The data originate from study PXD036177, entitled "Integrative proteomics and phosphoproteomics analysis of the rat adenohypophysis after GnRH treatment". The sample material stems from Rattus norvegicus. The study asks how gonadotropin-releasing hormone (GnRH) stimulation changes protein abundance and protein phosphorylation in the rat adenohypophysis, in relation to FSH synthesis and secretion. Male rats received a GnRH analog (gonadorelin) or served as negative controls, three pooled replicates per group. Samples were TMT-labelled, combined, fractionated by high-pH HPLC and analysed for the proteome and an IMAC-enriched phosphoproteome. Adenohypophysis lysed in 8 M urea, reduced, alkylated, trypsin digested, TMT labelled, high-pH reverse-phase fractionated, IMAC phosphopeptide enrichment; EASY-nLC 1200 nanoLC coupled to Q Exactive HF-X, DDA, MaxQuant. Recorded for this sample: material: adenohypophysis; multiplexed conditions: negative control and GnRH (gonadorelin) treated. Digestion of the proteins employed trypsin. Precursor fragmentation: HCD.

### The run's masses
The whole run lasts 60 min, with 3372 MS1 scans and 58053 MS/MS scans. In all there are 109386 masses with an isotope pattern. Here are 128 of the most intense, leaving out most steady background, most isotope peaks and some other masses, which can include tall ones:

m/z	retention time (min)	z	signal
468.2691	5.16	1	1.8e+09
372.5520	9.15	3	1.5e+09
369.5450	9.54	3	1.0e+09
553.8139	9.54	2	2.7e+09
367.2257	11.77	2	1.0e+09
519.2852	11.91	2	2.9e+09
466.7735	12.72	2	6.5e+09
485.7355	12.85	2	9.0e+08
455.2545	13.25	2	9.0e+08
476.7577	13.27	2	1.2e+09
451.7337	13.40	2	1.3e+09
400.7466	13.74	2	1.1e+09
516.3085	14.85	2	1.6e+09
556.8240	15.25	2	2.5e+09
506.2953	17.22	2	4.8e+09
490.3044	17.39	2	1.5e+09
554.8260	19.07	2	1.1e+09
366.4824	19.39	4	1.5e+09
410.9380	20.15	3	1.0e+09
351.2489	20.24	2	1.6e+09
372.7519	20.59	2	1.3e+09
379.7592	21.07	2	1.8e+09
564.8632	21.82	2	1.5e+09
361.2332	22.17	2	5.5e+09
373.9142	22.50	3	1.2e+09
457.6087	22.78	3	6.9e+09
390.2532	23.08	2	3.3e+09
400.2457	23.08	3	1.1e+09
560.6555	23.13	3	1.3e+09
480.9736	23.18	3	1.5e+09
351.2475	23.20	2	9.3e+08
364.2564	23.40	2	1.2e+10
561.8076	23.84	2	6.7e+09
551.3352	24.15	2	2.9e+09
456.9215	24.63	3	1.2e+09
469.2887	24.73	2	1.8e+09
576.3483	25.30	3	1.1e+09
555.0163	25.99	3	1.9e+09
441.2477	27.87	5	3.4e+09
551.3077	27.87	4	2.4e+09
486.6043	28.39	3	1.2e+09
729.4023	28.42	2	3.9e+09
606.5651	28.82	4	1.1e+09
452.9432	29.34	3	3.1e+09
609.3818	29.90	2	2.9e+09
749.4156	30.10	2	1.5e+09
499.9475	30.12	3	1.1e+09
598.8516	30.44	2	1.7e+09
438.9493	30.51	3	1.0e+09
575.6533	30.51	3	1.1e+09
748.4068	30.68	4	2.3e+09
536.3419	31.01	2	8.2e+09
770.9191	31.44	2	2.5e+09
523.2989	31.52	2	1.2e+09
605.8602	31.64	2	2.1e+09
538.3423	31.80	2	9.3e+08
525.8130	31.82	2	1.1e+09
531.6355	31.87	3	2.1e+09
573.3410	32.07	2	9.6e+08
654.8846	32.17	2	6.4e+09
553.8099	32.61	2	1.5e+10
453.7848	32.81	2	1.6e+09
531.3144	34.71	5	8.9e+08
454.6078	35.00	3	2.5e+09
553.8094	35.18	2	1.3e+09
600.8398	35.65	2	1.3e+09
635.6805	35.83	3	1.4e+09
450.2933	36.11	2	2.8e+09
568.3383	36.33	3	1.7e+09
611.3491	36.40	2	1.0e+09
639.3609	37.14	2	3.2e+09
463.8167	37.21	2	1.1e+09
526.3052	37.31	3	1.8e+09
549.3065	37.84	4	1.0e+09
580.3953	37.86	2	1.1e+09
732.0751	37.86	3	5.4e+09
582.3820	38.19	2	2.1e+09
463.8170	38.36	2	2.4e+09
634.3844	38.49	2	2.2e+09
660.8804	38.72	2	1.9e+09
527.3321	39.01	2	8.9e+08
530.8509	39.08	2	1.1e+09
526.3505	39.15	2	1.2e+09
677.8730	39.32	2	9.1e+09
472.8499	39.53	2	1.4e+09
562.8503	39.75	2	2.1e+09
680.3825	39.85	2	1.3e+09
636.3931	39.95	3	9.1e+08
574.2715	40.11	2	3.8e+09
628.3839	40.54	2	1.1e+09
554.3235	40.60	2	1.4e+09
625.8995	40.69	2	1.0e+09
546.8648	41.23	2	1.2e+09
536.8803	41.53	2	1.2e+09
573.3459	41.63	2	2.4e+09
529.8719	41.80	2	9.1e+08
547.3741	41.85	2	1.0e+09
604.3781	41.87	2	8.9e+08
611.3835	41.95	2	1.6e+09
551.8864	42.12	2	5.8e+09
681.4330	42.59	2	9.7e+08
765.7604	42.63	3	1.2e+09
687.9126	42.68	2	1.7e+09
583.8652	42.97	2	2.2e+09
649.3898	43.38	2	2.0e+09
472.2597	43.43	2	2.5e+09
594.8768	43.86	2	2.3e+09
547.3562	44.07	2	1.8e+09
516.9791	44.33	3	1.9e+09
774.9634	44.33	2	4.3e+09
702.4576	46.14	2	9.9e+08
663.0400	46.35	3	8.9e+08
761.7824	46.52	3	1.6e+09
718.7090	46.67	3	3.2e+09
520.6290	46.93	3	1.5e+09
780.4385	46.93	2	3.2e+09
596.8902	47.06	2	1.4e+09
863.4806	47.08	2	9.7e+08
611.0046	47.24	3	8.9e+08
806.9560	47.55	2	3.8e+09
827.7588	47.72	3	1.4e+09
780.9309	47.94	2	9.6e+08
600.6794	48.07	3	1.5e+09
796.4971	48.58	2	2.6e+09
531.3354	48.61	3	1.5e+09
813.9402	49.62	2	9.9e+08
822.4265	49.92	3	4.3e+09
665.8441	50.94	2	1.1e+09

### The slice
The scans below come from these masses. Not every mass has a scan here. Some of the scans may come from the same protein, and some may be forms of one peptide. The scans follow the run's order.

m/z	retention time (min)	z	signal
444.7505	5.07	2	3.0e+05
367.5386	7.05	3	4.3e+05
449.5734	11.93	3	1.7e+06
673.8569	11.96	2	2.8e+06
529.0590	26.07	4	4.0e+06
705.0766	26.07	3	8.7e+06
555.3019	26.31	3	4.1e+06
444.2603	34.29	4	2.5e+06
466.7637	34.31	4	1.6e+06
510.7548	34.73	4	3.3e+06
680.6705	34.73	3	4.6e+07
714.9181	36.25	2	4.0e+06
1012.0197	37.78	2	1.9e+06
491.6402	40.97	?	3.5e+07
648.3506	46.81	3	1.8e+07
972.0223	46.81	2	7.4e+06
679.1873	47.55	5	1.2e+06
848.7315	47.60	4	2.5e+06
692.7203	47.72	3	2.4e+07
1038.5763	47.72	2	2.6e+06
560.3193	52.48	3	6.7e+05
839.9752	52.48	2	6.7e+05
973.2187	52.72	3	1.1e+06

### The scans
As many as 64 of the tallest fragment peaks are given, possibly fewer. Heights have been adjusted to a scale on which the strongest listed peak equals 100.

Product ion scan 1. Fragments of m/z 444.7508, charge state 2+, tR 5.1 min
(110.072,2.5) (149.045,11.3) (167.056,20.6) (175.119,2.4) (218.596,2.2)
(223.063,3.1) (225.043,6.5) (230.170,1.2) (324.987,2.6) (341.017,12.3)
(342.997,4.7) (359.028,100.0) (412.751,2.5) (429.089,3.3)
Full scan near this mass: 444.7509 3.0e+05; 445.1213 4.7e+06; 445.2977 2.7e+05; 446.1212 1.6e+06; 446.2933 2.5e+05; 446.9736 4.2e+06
Leading candidate: no confident match

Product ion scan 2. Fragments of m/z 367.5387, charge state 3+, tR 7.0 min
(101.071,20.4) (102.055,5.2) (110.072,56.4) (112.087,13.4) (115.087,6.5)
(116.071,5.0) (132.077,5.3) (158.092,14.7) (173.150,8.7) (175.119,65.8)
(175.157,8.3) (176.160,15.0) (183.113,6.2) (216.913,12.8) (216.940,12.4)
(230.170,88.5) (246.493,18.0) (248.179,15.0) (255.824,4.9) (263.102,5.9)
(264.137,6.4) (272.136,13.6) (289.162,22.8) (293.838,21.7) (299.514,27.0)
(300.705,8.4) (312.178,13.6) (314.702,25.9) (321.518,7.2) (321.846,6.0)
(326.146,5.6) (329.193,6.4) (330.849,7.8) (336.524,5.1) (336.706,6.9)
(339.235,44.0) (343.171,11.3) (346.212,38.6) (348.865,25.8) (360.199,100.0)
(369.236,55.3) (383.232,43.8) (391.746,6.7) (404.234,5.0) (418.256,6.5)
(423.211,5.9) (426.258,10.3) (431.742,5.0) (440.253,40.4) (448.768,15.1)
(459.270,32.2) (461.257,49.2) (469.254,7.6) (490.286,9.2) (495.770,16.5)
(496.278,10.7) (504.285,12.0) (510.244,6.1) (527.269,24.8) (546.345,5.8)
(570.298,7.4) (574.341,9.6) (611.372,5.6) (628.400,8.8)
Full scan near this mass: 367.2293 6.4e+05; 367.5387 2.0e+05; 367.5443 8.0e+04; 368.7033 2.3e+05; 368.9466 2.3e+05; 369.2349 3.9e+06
Leading candidate: [TMT6plex]-SSGLSQHR, 95%
Source protein: RCG58974 (Zfp358, A6KQ05)
Ions assigned: y1 175.119, y2 312.178, y4 527.269, y4^2 264.137, b2 404.234, b3 461.257, b4 574.341, y1-NH3 158.092, y3-NH3 423.211, y4-NH3 510.244, a4 546.345, imm(Q) 101.071, imm(H) 110.072, imm(R-NH3) 112.087, cleaved tag 230.170

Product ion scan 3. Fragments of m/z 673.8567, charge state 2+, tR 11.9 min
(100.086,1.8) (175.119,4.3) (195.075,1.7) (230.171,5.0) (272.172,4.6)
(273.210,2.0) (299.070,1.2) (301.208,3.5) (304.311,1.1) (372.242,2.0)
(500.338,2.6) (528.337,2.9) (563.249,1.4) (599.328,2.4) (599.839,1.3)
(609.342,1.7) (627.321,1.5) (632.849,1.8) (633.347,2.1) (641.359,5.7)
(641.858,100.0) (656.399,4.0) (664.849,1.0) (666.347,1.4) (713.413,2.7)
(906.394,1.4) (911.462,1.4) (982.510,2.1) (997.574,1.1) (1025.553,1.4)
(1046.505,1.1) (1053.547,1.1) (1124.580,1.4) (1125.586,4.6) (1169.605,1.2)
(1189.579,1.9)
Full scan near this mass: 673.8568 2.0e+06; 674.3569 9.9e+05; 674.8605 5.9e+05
Leading candidate: [TMT6plex]-AAGVQGPSQM[Oxidation]R, 90%
Source protein: Zinc finger CCCH-type antiviral protein 1 (Zc3hav1, Q8K3Y6)
Ions assigned: y1 175.119, y10 1046.505, b1 301.208, b2 372.242, b4 528.337, b5 656.399, b6 713.413, b9 1025.553, y6-CH4SO 627.321, y10-CH4SO 982.510, a1 273.210, a4 500.338, precursor-CH4SO^2 641.858, precursor-H2O^2 664.849, cleaved tag 230.171

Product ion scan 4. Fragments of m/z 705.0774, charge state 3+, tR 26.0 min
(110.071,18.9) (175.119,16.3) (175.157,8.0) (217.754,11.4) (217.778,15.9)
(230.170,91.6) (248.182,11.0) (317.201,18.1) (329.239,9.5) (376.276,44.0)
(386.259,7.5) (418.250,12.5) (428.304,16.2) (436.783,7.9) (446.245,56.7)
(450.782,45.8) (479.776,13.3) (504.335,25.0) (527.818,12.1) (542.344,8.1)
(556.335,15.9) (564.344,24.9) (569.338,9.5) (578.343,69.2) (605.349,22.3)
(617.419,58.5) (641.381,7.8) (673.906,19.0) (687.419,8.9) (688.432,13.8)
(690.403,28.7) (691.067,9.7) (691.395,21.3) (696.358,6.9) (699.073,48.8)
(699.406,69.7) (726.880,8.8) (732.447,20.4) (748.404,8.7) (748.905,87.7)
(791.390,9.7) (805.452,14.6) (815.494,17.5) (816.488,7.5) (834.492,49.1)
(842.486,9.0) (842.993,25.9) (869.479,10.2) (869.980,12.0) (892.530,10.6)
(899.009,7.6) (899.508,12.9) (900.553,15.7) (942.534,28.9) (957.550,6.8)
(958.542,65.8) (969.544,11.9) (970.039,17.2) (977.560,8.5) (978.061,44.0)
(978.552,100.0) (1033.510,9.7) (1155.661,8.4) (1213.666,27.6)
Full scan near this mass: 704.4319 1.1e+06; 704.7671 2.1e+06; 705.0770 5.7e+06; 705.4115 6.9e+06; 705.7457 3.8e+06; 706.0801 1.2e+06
Leading candidate: [TMT6plex]-SEPK[TMT6plex]PGTPEDLQK[TMT6plex], 99%
Source protein: Protein CMSS1 (Cmss1, Q5FVR6)
Ions assigned: y1 376.276, y2 504.335, y3 617.419, y4 732.447, y6 958.542, y6^2 479.776, y9 1213.666, y11^2 834.492, y12^2 899.009, b1 317.201, b2 446.245, b4 900.553, b4^2 450.782, b6^2 527.818, b7^2 578.343, b9^2 691.395, b10^2 748.905, b11^2 805.452, b12^2 869.479, b7-H2O^2 569.338, a2 418.250, precursor-H2O^3 699.073, precursor-NH3^3 699.406, cleaved tag 230.170, b12^2+i 869.980, y12^2+i 899.508

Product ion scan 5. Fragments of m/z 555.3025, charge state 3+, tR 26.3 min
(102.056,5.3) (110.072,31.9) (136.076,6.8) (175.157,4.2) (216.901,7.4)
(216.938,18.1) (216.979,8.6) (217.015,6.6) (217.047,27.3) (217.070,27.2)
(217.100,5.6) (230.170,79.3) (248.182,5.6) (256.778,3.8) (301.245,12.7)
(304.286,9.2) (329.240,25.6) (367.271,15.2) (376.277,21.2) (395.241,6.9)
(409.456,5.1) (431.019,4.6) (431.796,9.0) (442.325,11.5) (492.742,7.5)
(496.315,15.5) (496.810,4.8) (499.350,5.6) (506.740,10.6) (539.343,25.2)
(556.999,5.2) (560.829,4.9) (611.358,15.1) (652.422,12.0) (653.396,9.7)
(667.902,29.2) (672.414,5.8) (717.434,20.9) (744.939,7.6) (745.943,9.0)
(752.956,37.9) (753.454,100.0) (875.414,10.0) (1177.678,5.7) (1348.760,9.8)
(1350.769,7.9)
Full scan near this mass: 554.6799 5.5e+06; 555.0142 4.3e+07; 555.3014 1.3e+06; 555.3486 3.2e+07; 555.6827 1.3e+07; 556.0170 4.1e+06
Leading candidate: [TMT6plex]-EIC[Carbamidomethyl]QDHLYK[TMT6plex], 95%
Source protein: Zinc finger CCCH-type antiviral protein 1 (Zc3hav1, Q8K3Y6)
Ions assigned: y1 376.277, y2 539.343, y3 652.422, y4^2 395.241, b5 875.414, b6^2 506.740, imm(E) 102.056, imm(H) 110.072, imm(Y) 136.076, cleaved tag 230.170

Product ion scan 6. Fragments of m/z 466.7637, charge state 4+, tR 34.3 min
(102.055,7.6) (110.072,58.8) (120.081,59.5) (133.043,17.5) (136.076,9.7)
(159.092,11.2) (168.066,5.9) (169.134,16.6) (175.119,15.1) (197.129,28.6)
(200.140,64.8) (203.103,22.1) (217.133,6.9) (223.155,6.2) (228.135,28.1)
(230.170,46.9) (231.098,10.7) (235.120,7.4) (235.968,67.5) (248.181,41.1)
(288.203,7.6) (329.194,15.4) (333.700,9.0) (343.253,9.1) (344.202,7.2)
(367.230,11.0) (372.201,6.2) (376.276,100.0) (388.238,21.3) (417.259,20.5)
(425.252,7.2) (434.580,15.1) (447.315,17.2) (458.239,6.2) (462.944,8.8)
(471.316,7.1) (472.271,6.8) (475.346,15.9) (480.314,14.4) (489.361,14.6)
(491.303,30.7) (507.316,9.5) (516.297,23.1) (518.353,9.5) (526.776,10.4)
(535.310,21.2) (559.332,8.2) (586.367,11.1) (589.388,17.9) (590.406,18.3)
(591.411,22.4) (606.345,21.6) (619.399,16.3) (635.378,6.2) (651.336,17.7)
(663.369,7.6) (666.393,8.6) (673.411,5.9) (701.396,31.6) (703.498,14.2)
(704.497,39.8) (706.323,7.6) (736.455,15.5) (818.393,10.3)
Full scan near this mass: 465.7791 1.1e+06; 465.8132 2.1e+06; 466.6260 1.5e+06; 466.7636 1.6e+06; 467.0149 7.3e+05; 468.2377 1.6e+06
Leading candidate: [TMT6plex]-LQM[Oxidation]EAPHIIVGTPGR, 90%
Source protein: a variant or close relative of Eukaryotic initiation factor 4A-II (Eif4a2, Q5RKI1)
Ions assigned: y1 175.119, y3 329.194, y11^2 559.332, b1 343.253, b2 471.316, b7^2 526.776, imm(E) 102.055, imm(H) 110.072, cleaved tag 230.170

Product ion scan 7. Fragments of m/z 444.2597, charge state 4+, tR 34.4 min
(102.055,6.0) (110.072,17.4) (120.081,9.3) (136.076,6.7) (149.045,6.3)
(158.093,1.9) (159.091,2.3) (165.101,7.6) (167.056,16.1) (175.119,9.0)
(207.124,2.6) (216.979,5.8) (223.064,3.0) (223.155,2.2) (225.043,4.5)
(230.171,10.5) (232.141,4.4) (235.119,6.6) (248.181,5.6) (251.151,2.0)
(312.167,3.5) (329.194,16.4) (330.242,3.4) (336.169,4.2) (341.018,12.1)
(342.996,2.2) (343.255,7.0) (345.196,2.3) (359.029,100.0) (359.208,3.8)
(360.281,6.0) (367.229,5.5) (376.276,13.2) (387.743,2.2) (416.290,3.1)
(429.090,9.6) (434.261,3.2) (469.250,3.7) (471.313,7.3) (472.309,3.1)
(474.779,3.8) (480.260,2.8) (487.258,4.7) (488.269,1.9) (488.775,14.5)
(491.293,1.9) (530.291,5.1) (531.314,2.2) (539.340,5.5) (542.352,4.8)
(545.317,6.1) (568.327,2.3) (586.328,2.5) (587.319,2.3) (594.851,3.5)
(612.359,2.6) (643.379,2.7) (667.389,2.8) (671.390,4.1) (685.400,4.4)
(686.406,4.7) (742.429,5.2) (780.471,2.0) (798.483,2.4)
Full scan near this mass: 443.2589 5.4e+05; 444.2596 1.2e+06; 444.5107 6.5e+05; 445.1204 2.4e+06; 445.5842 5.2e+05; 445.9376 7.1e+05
Leading candidate: [TMT6plex]-LQAEAPHIVVGTPGR, 99%
Source protein: Eukaryotic initiation factor 4A-II (Eif4a2, Q5RKI1)
Ions assigned: y1 175.119, y2 232.141, y3 329.194, y3^2 165.101, y5 487.258, y6 586.328, y7 685.400, y8 798.483, b1 343.255, b2 471.313, b3 542.352, b4 671.390, b5 742.429, b7^2 488.775, b8^2 545.317, b9^2 594.851, y1-NH3 158.093, y3-NH3 312.167, y5-H2O 469.250, y7-H2O 667.389, y8-H2O 780.471, b7-NH3^2 480.260, imm(E) 102.055, imm(H) 110.072, cleaved tag 230.171

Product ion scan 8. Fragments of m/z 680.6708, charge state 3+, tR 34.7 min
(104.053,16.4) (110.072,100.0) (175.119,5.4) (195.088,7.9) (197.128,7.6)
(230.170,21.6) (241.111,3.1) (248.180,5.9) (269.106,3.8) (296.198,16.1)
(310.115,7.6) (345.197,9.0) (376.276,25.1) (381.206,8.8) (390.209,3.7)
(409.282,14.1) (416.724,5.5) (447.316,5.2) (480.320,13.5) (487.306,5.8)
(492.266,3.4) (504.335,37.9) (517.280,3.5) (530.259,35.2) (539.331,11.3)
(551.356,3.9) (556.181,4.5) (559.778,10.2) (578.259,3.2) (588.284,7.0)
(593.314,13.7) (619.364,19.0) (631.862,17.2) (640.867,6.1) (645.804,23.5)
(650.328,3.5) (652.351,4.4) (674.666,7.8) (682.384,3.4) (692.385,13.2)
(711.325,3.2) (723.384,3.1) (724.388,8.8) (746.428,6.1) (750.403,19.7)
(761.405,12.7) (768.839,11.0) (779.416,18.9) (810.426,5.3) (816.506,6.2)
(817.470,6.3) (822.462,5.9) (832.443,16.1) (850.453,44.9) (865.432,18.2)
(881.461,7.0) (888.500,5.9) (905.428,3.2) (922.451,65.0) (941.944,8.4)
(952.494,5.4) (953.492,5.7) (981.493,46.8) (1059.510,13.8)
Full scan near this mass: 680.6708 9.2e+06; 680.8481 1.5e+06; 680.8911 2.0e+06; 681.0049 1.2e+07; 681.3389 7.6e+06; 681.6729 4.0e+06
Leading candidate: [TMT6plex]-DFTVSAMHGDMDQK[TMT6plex], 99%
Source protein: a variant or close relative of Eukaryotic initiation factor 4A-II (Eif4a2, Q5RKI1)
Ions assigned: y1 376.276, y2 504.335, y3 619.364, y4 750.403, y5 865.432, y6 922.451, y7 1059.510, y7^2 530.259, b1 345.197, b2 492.266, b3 593.314, b4 692.385, b5 779.416, b6 850.453, b7 981.493, b8^2 559.778, b9^2 588.284, b10^2 645.804, b11^2 711.325, b12^2 768.839, y2-NH3 487.306, y6-NH3 905.428, b5-H2O 761.405, b6-H2O 832.443, a6 822.462, a7 953.492, precursor-H2O^3 674.666, int. HG 195.088, int. MH-CO 241.111, int. MH 269.106, int. HGD 310.115, imm(M) 104.053, imm(H) 110.072, cleaved tag 230.170

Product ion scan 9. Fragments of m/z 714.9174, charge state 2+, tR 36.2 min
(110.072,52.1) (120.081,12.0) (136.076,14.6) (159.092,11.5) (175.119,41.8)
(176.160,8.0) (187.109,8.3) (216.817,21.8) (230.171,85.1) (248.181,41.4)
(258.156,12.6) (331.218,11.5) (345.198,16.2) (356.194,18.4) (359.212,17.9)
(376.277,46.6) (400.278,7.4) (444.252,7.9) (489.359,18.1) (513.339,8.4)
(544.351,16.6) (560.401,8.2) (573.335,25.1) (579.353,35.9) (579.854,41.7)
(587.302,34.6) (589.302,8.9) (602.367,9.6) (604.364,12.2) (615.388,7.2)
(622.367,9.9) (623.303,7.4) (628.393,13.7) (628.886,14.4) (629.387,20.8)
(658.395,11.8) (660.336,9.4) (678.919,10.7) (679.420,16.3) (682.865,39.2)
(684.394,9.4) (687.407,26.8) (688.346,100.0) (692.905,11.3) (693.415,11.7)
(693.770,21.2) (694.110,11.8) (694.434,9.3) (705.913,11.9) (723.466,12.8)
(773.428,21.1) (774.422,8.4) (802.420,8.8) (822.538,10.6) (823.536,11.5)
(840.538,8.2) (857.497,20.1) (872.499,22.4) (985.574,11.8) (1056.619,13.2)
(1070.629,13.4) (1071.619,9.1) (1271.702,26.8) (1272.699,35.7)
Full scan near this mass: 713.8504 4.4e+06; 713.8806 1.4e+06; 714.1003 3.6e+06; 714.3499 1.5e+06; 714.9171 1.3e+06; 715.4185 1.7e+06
Leading candidate: [TMT6plex]-ETQ[Deamidated]ALVLAPTR, 98%
Source protein: Eukaryotic initiation factor 4A-II (Eif4a2, Q5RKI1)
Ions assigned: y1 175.119, y4 444.252, y8 840.538, y10 1070.629, b1 359.212, b3 589.302, b4 660.336, b5 773.428, b6 872.499, b7 985.574, b8 1056.619, y2-H2O 258.156, y3-NH3 356.194, a1 331.218, precursor-H2O^2 705.913, cleaved tag 230.171

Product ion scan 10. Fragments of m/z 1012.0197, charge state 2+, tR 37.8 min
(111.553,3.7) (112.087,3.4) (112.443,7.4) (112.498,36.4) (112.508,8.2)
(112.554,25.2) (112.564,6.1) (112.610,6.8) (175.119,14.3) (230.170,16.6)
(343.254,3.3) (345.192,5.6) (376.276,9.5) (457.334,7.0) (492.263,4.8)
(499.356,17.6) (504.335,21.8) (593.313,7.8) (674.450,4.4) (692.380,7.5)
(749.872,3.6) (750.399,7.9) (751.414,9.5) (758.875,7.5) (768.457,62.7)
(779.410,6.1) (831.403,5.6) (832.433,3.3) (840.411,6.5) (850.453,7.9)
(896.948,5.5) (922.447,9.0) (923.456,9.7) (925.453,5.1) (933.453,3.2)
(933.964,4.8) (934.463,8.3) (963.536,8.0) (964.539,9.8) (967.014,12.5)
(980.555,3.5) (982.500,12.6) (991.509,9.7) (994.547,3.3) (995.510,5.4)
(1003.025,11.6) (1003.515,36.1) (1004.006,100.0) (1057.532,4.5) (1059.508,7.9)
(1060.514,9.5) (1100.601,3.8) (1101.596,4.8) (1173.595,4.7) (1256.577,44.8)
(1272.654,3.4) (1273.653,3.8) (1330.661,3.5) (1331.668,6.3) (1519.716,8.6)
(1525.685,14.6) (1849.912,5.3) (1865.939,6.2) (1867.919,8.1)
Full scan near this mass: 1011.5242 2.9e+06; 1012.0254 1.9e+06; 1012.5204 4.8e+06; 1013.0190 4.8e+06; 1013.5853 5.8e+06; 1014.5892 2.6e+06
Leading candidate: [TMT6plex]-DFTVSALHGDMDQK[TMT6plex] isolated at M+1, 90%
Source protein: Eukaryotic initiation factor 4A-II (Eif4a2, Q5RKI1)
Ions assigned: y1 376.276, y2 504.335, y4 750.399, y6 922.447, y7 1059.508, y10 1330.661, b1 345.192, b2 492.263, b3 593.313, b4 692.380, b5 779.410, b6 850.453, b7 963.536, b8 1100.601, b10 1272.654, b6-H2O 832.433, a5 751.414, cleaved tag 230.170, y6+i 923.456, b7+i 964.539, y7+i 1060.514, b8+i 1101.596, b10+i 1273.653, y10+i 1331.668

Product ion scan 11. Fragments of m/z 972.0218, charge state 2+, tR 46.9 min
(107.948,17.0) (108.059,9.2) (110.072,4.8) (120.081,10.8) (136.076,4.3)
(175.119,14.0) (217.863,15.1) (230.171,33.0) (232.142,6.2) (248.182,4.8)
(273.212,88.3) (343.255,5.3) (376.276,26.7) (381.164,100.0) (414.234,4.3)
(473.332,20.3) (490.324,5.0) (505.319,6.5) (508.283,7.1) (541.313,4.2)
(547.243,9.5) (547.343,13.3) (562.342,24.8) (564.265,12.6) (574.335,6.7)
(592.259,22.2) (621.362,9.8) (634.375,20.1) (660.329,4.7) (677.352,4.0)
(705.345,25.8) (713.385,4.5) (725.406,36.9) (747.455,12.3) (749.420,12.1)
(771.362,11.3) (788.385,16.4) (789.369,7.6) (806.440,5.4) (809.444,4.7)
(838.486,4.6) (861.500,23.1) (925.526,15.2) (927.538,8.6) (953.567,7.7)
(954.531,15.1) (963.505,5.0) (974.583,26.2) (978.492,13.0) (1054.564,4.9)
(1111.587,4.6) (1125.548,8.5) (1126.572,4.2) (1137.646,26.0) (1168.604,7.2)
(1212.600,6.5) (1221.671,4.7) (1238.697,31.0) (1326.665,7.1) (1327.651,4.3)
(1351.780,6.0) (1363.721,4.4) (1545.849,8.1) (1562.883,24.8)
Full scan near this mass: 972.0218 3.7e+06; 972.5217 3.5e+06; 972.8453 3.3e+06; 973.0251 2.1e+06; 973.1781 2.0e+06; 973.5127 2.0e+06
Leading candidate: [TMT6plex]-C[Trioxidation]PNLTYLNLSGNK[TMT6plex], 90%
Source protein: Acidic leucine-rich nuclear phosphoprotein 32 family member E (Anp32e, Q5XIE0)
Ions assigned: y1 376.276, y2 490.324, y3 547.343, y4 634.375, y5 747.455, y6 861.500, y7 974.583, y8 1137.646, y9 1238.697, y10 1351.780, y12 1562.883, b1 381.164, b3 592.259, b4 705.345, y9-NH3 1221.671, y12-NH3 1545.849, b5-H2O 788.385, b5-NH3 789.369, a3 564.265, a4 677.352, precursor-NH3^2 963.505, imm(Y) 136.076, cleaved tag 230.171

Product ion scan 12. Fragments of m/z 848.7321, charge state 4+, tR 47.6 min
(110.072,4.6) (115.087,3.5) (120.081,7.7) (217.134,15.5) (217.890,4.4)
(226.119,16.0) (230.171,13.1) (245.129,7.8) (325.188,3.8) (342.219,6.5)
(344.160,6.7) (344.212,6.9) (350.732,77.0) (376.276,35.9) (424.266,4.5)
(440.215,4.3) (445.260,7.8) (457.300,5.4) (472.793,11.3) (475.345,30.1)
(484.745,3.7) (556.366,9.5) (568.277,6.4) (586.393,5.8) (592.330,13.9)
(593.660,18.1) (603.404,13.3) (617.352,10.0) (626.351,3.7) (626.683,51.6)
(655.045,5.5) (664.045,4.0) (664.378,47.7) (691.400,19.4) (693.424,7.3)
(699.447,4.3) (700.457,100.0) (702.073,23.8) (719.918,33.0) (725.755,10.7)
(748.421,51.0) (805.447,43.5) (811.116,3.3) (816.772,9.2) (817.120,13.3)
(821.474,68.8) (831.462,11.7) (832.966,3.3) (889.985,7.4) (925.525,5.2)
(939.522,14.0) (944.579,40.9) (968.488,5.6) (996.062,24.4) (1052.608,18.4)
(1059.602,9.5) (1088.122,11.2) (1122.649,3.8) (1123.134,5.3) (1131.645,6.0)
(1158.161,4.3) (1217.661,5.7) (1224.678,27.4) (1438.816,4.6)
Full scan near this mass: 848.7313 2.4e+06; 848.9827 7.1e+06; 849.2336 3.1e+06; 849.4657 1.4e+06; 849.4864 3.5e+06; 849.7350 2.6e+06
Leading candidate: [TMT6plex]-NIVHC[Carbamidomethyl]DLK[TMT6plex]PENVLLASADPFPQVK[TMT6plex], 99%
Source protein: Serine/threonine-protein kinase D2 (Prkd2, Q5XIS9) (or a close relative)
Ions assigned: y1 376.276, y2 475.345, y3 603.404, y4 700.457, y4^2 350.732, y5^2 424.266, y6 944.579, y6^2 472.793, y7 1059.602, b1 344.212, b2 457.300, b3 556.366, b4 693.424, b6 968.488, b6^2 484.745, b8 1438.816, b8^2 719.918, b10^2 832.966, b11^2 889.985, b11^3 593.660, b12^2 939.522, b12^3 626.683, b13^2 996.062, b13^3 664.378, b14^2 1052.608, b14^3 702.073, b15^2 1088.122, b15^3 725.755, b16^2 1131.645, b18^2 1224.678, y4-NH3^2 342.219, b16-NH3^2 1123.134, b17-H2O^2 1158.161, int. PF-CO 217.134, int. PQ 226.119, int. PF 245.129, int. PQV 325.188, int. PENV 440.215, imm(H) 110.072, imm(F) 120.081, cleaved tag 230.171

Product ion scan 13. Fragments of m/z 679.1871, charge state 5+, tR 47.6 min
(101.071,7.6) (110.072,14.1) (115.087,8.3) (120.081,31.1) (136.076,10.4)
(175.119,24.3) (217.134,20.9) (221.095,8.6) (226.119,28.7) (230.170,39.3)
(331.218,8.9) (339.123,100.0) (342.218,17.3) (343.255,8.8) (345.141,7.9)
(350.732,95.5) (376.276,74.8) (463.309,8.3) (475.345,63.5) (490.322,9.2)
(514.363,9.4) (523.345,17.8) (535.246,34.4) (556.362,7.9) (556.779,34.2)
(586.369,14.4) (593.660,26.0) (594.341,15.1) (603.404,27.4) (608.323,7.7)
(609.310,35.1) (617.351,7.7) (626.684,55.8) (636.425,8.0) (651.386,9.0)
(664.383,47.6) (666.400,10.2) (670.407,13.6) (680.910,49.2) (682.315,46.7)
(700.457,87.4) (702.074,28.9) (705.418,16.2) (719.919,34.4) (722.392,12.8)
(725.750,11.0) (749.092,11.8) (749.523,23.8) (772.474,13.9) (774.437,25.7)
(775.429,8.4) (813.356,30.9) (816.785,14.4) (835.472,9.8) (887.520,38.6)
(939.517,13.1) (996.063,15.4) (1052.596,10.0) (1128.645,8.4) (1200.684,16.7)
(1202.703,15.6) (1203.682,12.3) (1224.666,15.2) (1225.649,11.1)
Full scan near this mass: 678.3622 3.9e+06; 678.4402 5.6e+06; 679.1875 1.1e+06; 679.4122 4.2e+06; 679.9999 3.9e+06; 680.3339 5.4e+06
The same neutral mass as scan 12, at another charge and at about the same time. The peaks in common include that scan's b14^3, b15^3, b18^2, y1, y2, y3, y4 and y4^2.
Leading candidate: [TMT6plex]-NIVHC[Carbamidomethyl]DLK[TMT6plex]PENVLLASADPFPQVK[TMT6plex], 99%
Source protein: Serine/threonine-protein kinase D2 (Prkd2, Q5XIS9) (or a close relative)
Ions assigned: y1 376.276, y2 475.345, y3 603.404, y4 700.457, y4^2 350.732, b3 556.362, b8^2 719.919, b11^3 593.660, b12^2 939.517, b12^3 626.684, b13^2 996.063, b13^3 664.383, b14^2 1052.596, b14^3 702.074, b15^3 725.750, b18^2 1224.666, b18^3 816.785, y3-NH3 586.369, y4-NH3^2 342.218, int. PQ 226.119, int. ASAD 345.141, imm(Q) 101.071, imm(H) 110.072, imm(F) 120.081, cleaved tag 230.170
Likely also present: [TMT6plex]-TYDLLFK[TMT6plex] [z=2] - y2 523.345, b3 609.310, y3 636.425, b4 722.392, b5 835.472

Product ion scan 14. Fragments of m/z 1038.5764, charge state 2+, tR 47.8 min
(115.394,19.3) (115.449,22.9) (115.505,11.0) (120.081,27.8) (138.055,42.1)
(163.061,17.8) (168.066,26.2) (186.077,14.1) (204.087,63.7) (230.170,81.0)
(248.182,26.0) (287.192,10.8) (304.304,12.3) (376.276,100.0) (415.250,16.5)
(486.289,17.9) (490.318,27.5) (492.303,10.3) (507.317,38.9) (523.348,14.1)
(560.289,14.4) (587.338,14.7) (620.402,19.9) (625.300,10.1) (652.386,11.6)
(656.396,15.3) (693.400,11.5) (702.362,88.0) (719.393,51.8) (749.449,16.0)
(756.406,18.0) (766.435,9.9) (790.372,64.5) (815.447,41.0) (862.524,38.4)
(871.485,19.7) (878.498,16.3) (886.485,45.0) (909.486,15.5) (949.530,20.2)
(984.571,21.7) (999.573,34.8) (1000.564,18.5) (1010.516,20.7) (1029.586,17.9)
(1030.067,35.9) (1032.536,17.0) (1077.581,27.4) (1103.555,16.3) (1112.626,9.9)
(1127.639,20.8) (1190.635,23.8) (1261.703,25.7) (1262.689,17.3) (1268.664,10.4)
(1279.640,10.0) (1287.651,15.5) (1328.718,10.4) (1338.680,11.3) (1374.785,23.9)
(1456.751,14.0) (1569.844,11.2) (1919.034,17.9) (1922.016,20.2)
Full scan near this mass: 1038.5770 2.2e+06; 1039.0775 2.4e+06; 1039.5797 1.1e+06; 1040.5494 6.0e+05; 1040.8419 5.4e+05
Leading candidate: [TMT6plex]-GQATDIAIQAEEIMK[TMT6plex], 99%
Source protein: ATP-dependent Clp protease proteolytic subunit (Clpp, A6KQT9)
Ions assigned: y1 376.276, y2 507.317, y3 620.402, y4 749.449, y5 878.498, y6 949.530, y7 1077.581, y9 1261.703, y10 1374.785, b1 287.192, b2 415.250, b3 486.289, b4 587.338, b5 702.362, b6 815.447, b7 886.485, b8 999.573, b9 1127.639, b12 1456.751, b13 1569.844, precursor-NH3^2 1030.067, cleaved tag 230.170

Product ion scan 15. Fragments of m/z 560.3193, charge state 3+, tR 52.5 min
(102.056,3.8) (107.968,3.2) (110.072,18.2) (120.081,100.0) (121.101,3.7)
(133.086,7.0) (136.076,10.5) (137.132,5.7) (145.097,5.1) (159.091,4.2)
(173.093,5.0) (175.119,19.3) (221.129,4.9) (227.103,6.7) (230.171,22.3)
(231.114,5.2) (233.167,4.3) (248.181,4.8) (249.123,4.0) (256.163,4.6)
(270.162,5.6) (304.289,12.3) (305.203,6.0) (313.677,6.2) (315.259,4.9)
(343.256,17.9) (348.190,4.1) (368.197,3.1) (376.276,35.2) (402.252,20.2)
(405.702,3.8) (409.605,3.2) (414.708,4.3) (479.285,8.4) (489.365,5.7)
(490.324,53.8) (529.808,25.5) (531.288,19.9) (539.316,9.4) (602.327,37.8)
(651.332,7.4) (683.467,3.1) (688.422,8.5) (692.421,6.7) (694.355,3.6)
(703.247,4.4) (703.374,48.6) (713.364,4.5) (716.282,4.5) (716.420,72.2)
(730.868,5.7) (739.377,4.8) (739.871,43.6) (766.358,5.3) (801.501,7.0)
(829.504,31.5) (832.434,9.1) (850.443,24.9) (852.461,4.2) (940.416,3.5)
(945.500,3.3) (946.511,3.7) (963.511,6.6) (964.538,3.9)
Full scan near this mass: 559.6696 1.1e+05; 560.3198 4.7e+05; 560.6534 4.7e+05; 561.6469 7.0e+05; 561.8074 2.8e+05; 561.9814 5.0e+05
Leading candidate: [TMT6plex]-LFPELFTAENLR, 99%
Source protein: RCG58541, isoform CRA_a (Bend3, A6K6X1)
Ions assigned: y1 175.119, y4 531.288, y5 602.327, y6 703.374, y7 850.443, b1 343.256, b2 490.324, b4 716.420, b5 829.504, y7-H2O 832.434, a1 315.259, a4 688.422, int. TA-CO 145.097, int. TA 173.093, int. FT-CO 221.129, int. PE 227.103, int. FT-H2O 231.114, int. FT 249.123, imm(E) 102.056, imm(F) 120.081, cleaved tag 230.171

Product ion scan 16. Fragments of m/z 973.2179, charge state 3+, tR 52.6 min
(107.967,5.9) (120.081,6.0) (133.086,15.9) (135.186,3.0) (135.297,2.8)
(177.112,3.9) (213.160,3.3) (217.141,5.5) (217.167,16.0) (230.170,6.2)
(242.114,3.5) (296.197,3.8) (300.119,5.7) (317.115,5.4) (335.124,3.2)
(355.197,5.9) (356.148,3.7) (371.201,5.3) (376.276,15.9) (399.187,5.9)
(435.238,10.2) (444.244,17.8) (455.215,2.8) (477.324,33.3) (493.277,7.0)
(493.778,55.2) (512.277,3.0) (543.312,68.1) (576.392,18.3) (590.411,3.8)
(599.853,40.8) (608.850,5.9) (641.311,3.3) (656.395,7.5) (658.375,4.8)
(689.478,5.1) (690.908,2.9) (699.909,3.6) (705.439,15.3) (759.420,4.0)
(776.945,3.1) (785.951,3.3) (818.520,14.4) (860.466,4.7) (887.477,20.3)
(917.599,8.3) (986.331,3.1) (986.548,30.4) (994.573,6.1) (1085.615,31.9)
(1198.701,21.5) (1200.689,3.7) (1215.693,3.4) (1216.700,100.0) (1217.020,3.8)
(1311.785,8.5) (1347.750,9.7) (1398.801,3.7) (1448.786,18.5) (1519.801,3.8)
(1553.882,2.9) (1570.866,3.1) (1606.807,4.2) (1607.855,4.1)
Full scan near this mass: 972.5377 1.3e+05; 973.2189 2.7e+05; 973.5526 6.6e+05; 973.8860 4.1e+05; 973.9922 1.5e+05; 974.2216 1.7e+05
Leading candidate: [TMT6plex]-LNSNTQVVLLSATMPSDVLEVTK[TMT6plex], 99%
Source protein: a variant or close relative of Eukaryotic initiation factor 4A-II (Eif4a2, Q5RKI1)
Ions assigned: y1 376.276, y2 477.324, y3 576.392, y4 705.439, y5 818.520, y9 1216.700, y9^2 608.850, y10 1347.750, y11 1448.786, y14^2 860.466, b4 658.375, b5 759.420, b6 887.477, b7 986.548, b8 1085.615, b9 1198.701, b10 1311.785, y9-H2O^2 599.853, b13-NH3 1553.882, int. VL 213.160, int. PSD 300.119, int. PSDV 399.187, int. PSDVLE 641.311, cleaved tag 230.170

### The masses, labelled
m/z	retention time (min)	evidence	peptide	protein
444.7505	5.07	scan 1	unknown	-
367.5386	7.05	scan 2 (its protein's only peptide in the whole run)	[TMT6plex]-SSGLSQHR	Zfp358 (rests on one peptide)
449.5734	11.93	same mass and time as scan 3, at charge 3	[TMT6plex]-AAGVQGPSQM[Oxidation]R	Zc3hav1
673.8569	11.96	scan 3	[TMT6plex]-AAGVQGPSQM[Oxidation]R	Zc3hav1
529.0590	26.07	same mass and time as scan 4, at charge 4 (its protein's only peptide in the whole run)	[TMT6plex]-SEPK[TMT6plex]PGTPEDLQK[TMT6plex]	Cmss1 (rests on one peptide)
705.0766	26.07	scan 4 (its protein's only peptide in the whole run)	[TMT6plex]-SEPK[TMT6plex]PGTPEDLQK[TMT6plex]	Cmss1 (rests on one peptide)
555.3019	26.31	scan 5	[TMT6plex]-EIC[Carbamidomethyl]QDHLYK[TMT6plex]	Zc3hav1
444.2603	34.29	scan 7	[TMT6plex]-LQAEAPHIVVGTPGR	Eif4a2
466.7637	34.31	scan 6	[TMT6plex]-LQM[Oxidation]EAPHIIVGTPGR	a variant or close relative of Eif4a2
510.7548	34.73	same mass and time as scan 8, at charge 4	[TMT6plex]-DFTVSAMHGDMDQK[TMT6plex]	a variant or close relative of Eif4a2
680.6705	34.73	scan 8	[TMT6plex]-DFTVSAMHGDMDQK[TMT6plex]	a variant or close relative of Eif4a2
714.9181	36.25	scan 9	[TMT6plex]-ETQ[Deamidated]ALVLAPTR	Eif4a2
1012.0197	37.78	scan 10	[TMT6plex]-DFTVSALHGDMDQK[TMT6plex] isolated at M+1	Eif4a2
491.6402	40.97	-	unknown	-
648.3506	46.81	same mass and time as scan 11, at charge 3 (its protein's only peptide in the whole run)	[TMT6plex]-C[Trioxidation]PNLTYLNLSGNK[TMT6plex]	Anp32e (rests on one peptide)
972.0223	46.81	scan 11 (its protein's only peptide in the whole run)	[TMT6plex]-C[Trioxidation]PNLTYLNLSGNK[TMT6plex]	Anp32e (rests on one peptide)
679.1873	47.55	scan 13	[TMT6plex]-NIVHC[Carbamidomethyl]DLK[TMT6plex]PENVLLASADPFPQVK[TMT6plex]	Prkd2 (or a close relative)
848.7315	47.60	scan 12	[TMT6plex]-NIVHC[Carbamidomethyl]DLK[TMT6plex]PENVLLASADPFPQVK[TMT6plex]	Prkd2 (or a close relative)
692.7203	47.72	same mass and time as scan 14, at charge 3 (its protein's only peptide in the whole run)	[TMT6plex]-GQATDIAIQAEEIMK[TMT6plex]	Clpp (rests on one peptide)
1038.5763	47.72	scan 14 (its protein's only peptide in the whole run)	[TMT6plex]-GQATDIAIQAEEIMK[TMT6plex]	Clpp (rests on one peptide)
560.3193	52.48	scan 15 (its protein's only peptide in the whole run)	[TMT6plex]-LFPELFTAENLR	Bend3 (rests on one peptide)
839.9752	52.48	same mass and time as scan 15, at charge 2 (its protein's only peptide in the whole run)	[TMT6plex]-LFPELFTAENLR	Bend3 (rests on one peptide)
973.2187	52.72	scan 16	[TMT6plex]-LNSNTQVVLLSATMPSDVLEVTK[TMT6plex]	a variant or close relative of Eif4a2

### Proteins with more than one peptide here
- Scans 3 and 5: 2 peptides of Zinc finger CCCH-type antiviral protein 1 (Zc3hav1, Q8K3Y6). These scans cover residues 313-323 and 589-597 of its 776 residues.
- Scans 6, 7, 8, 9, 10 and 16: 6 peptides of Eukaryotic initiation factor 4A-II (Eif4a2, Q5RKI1) or of its close relatives.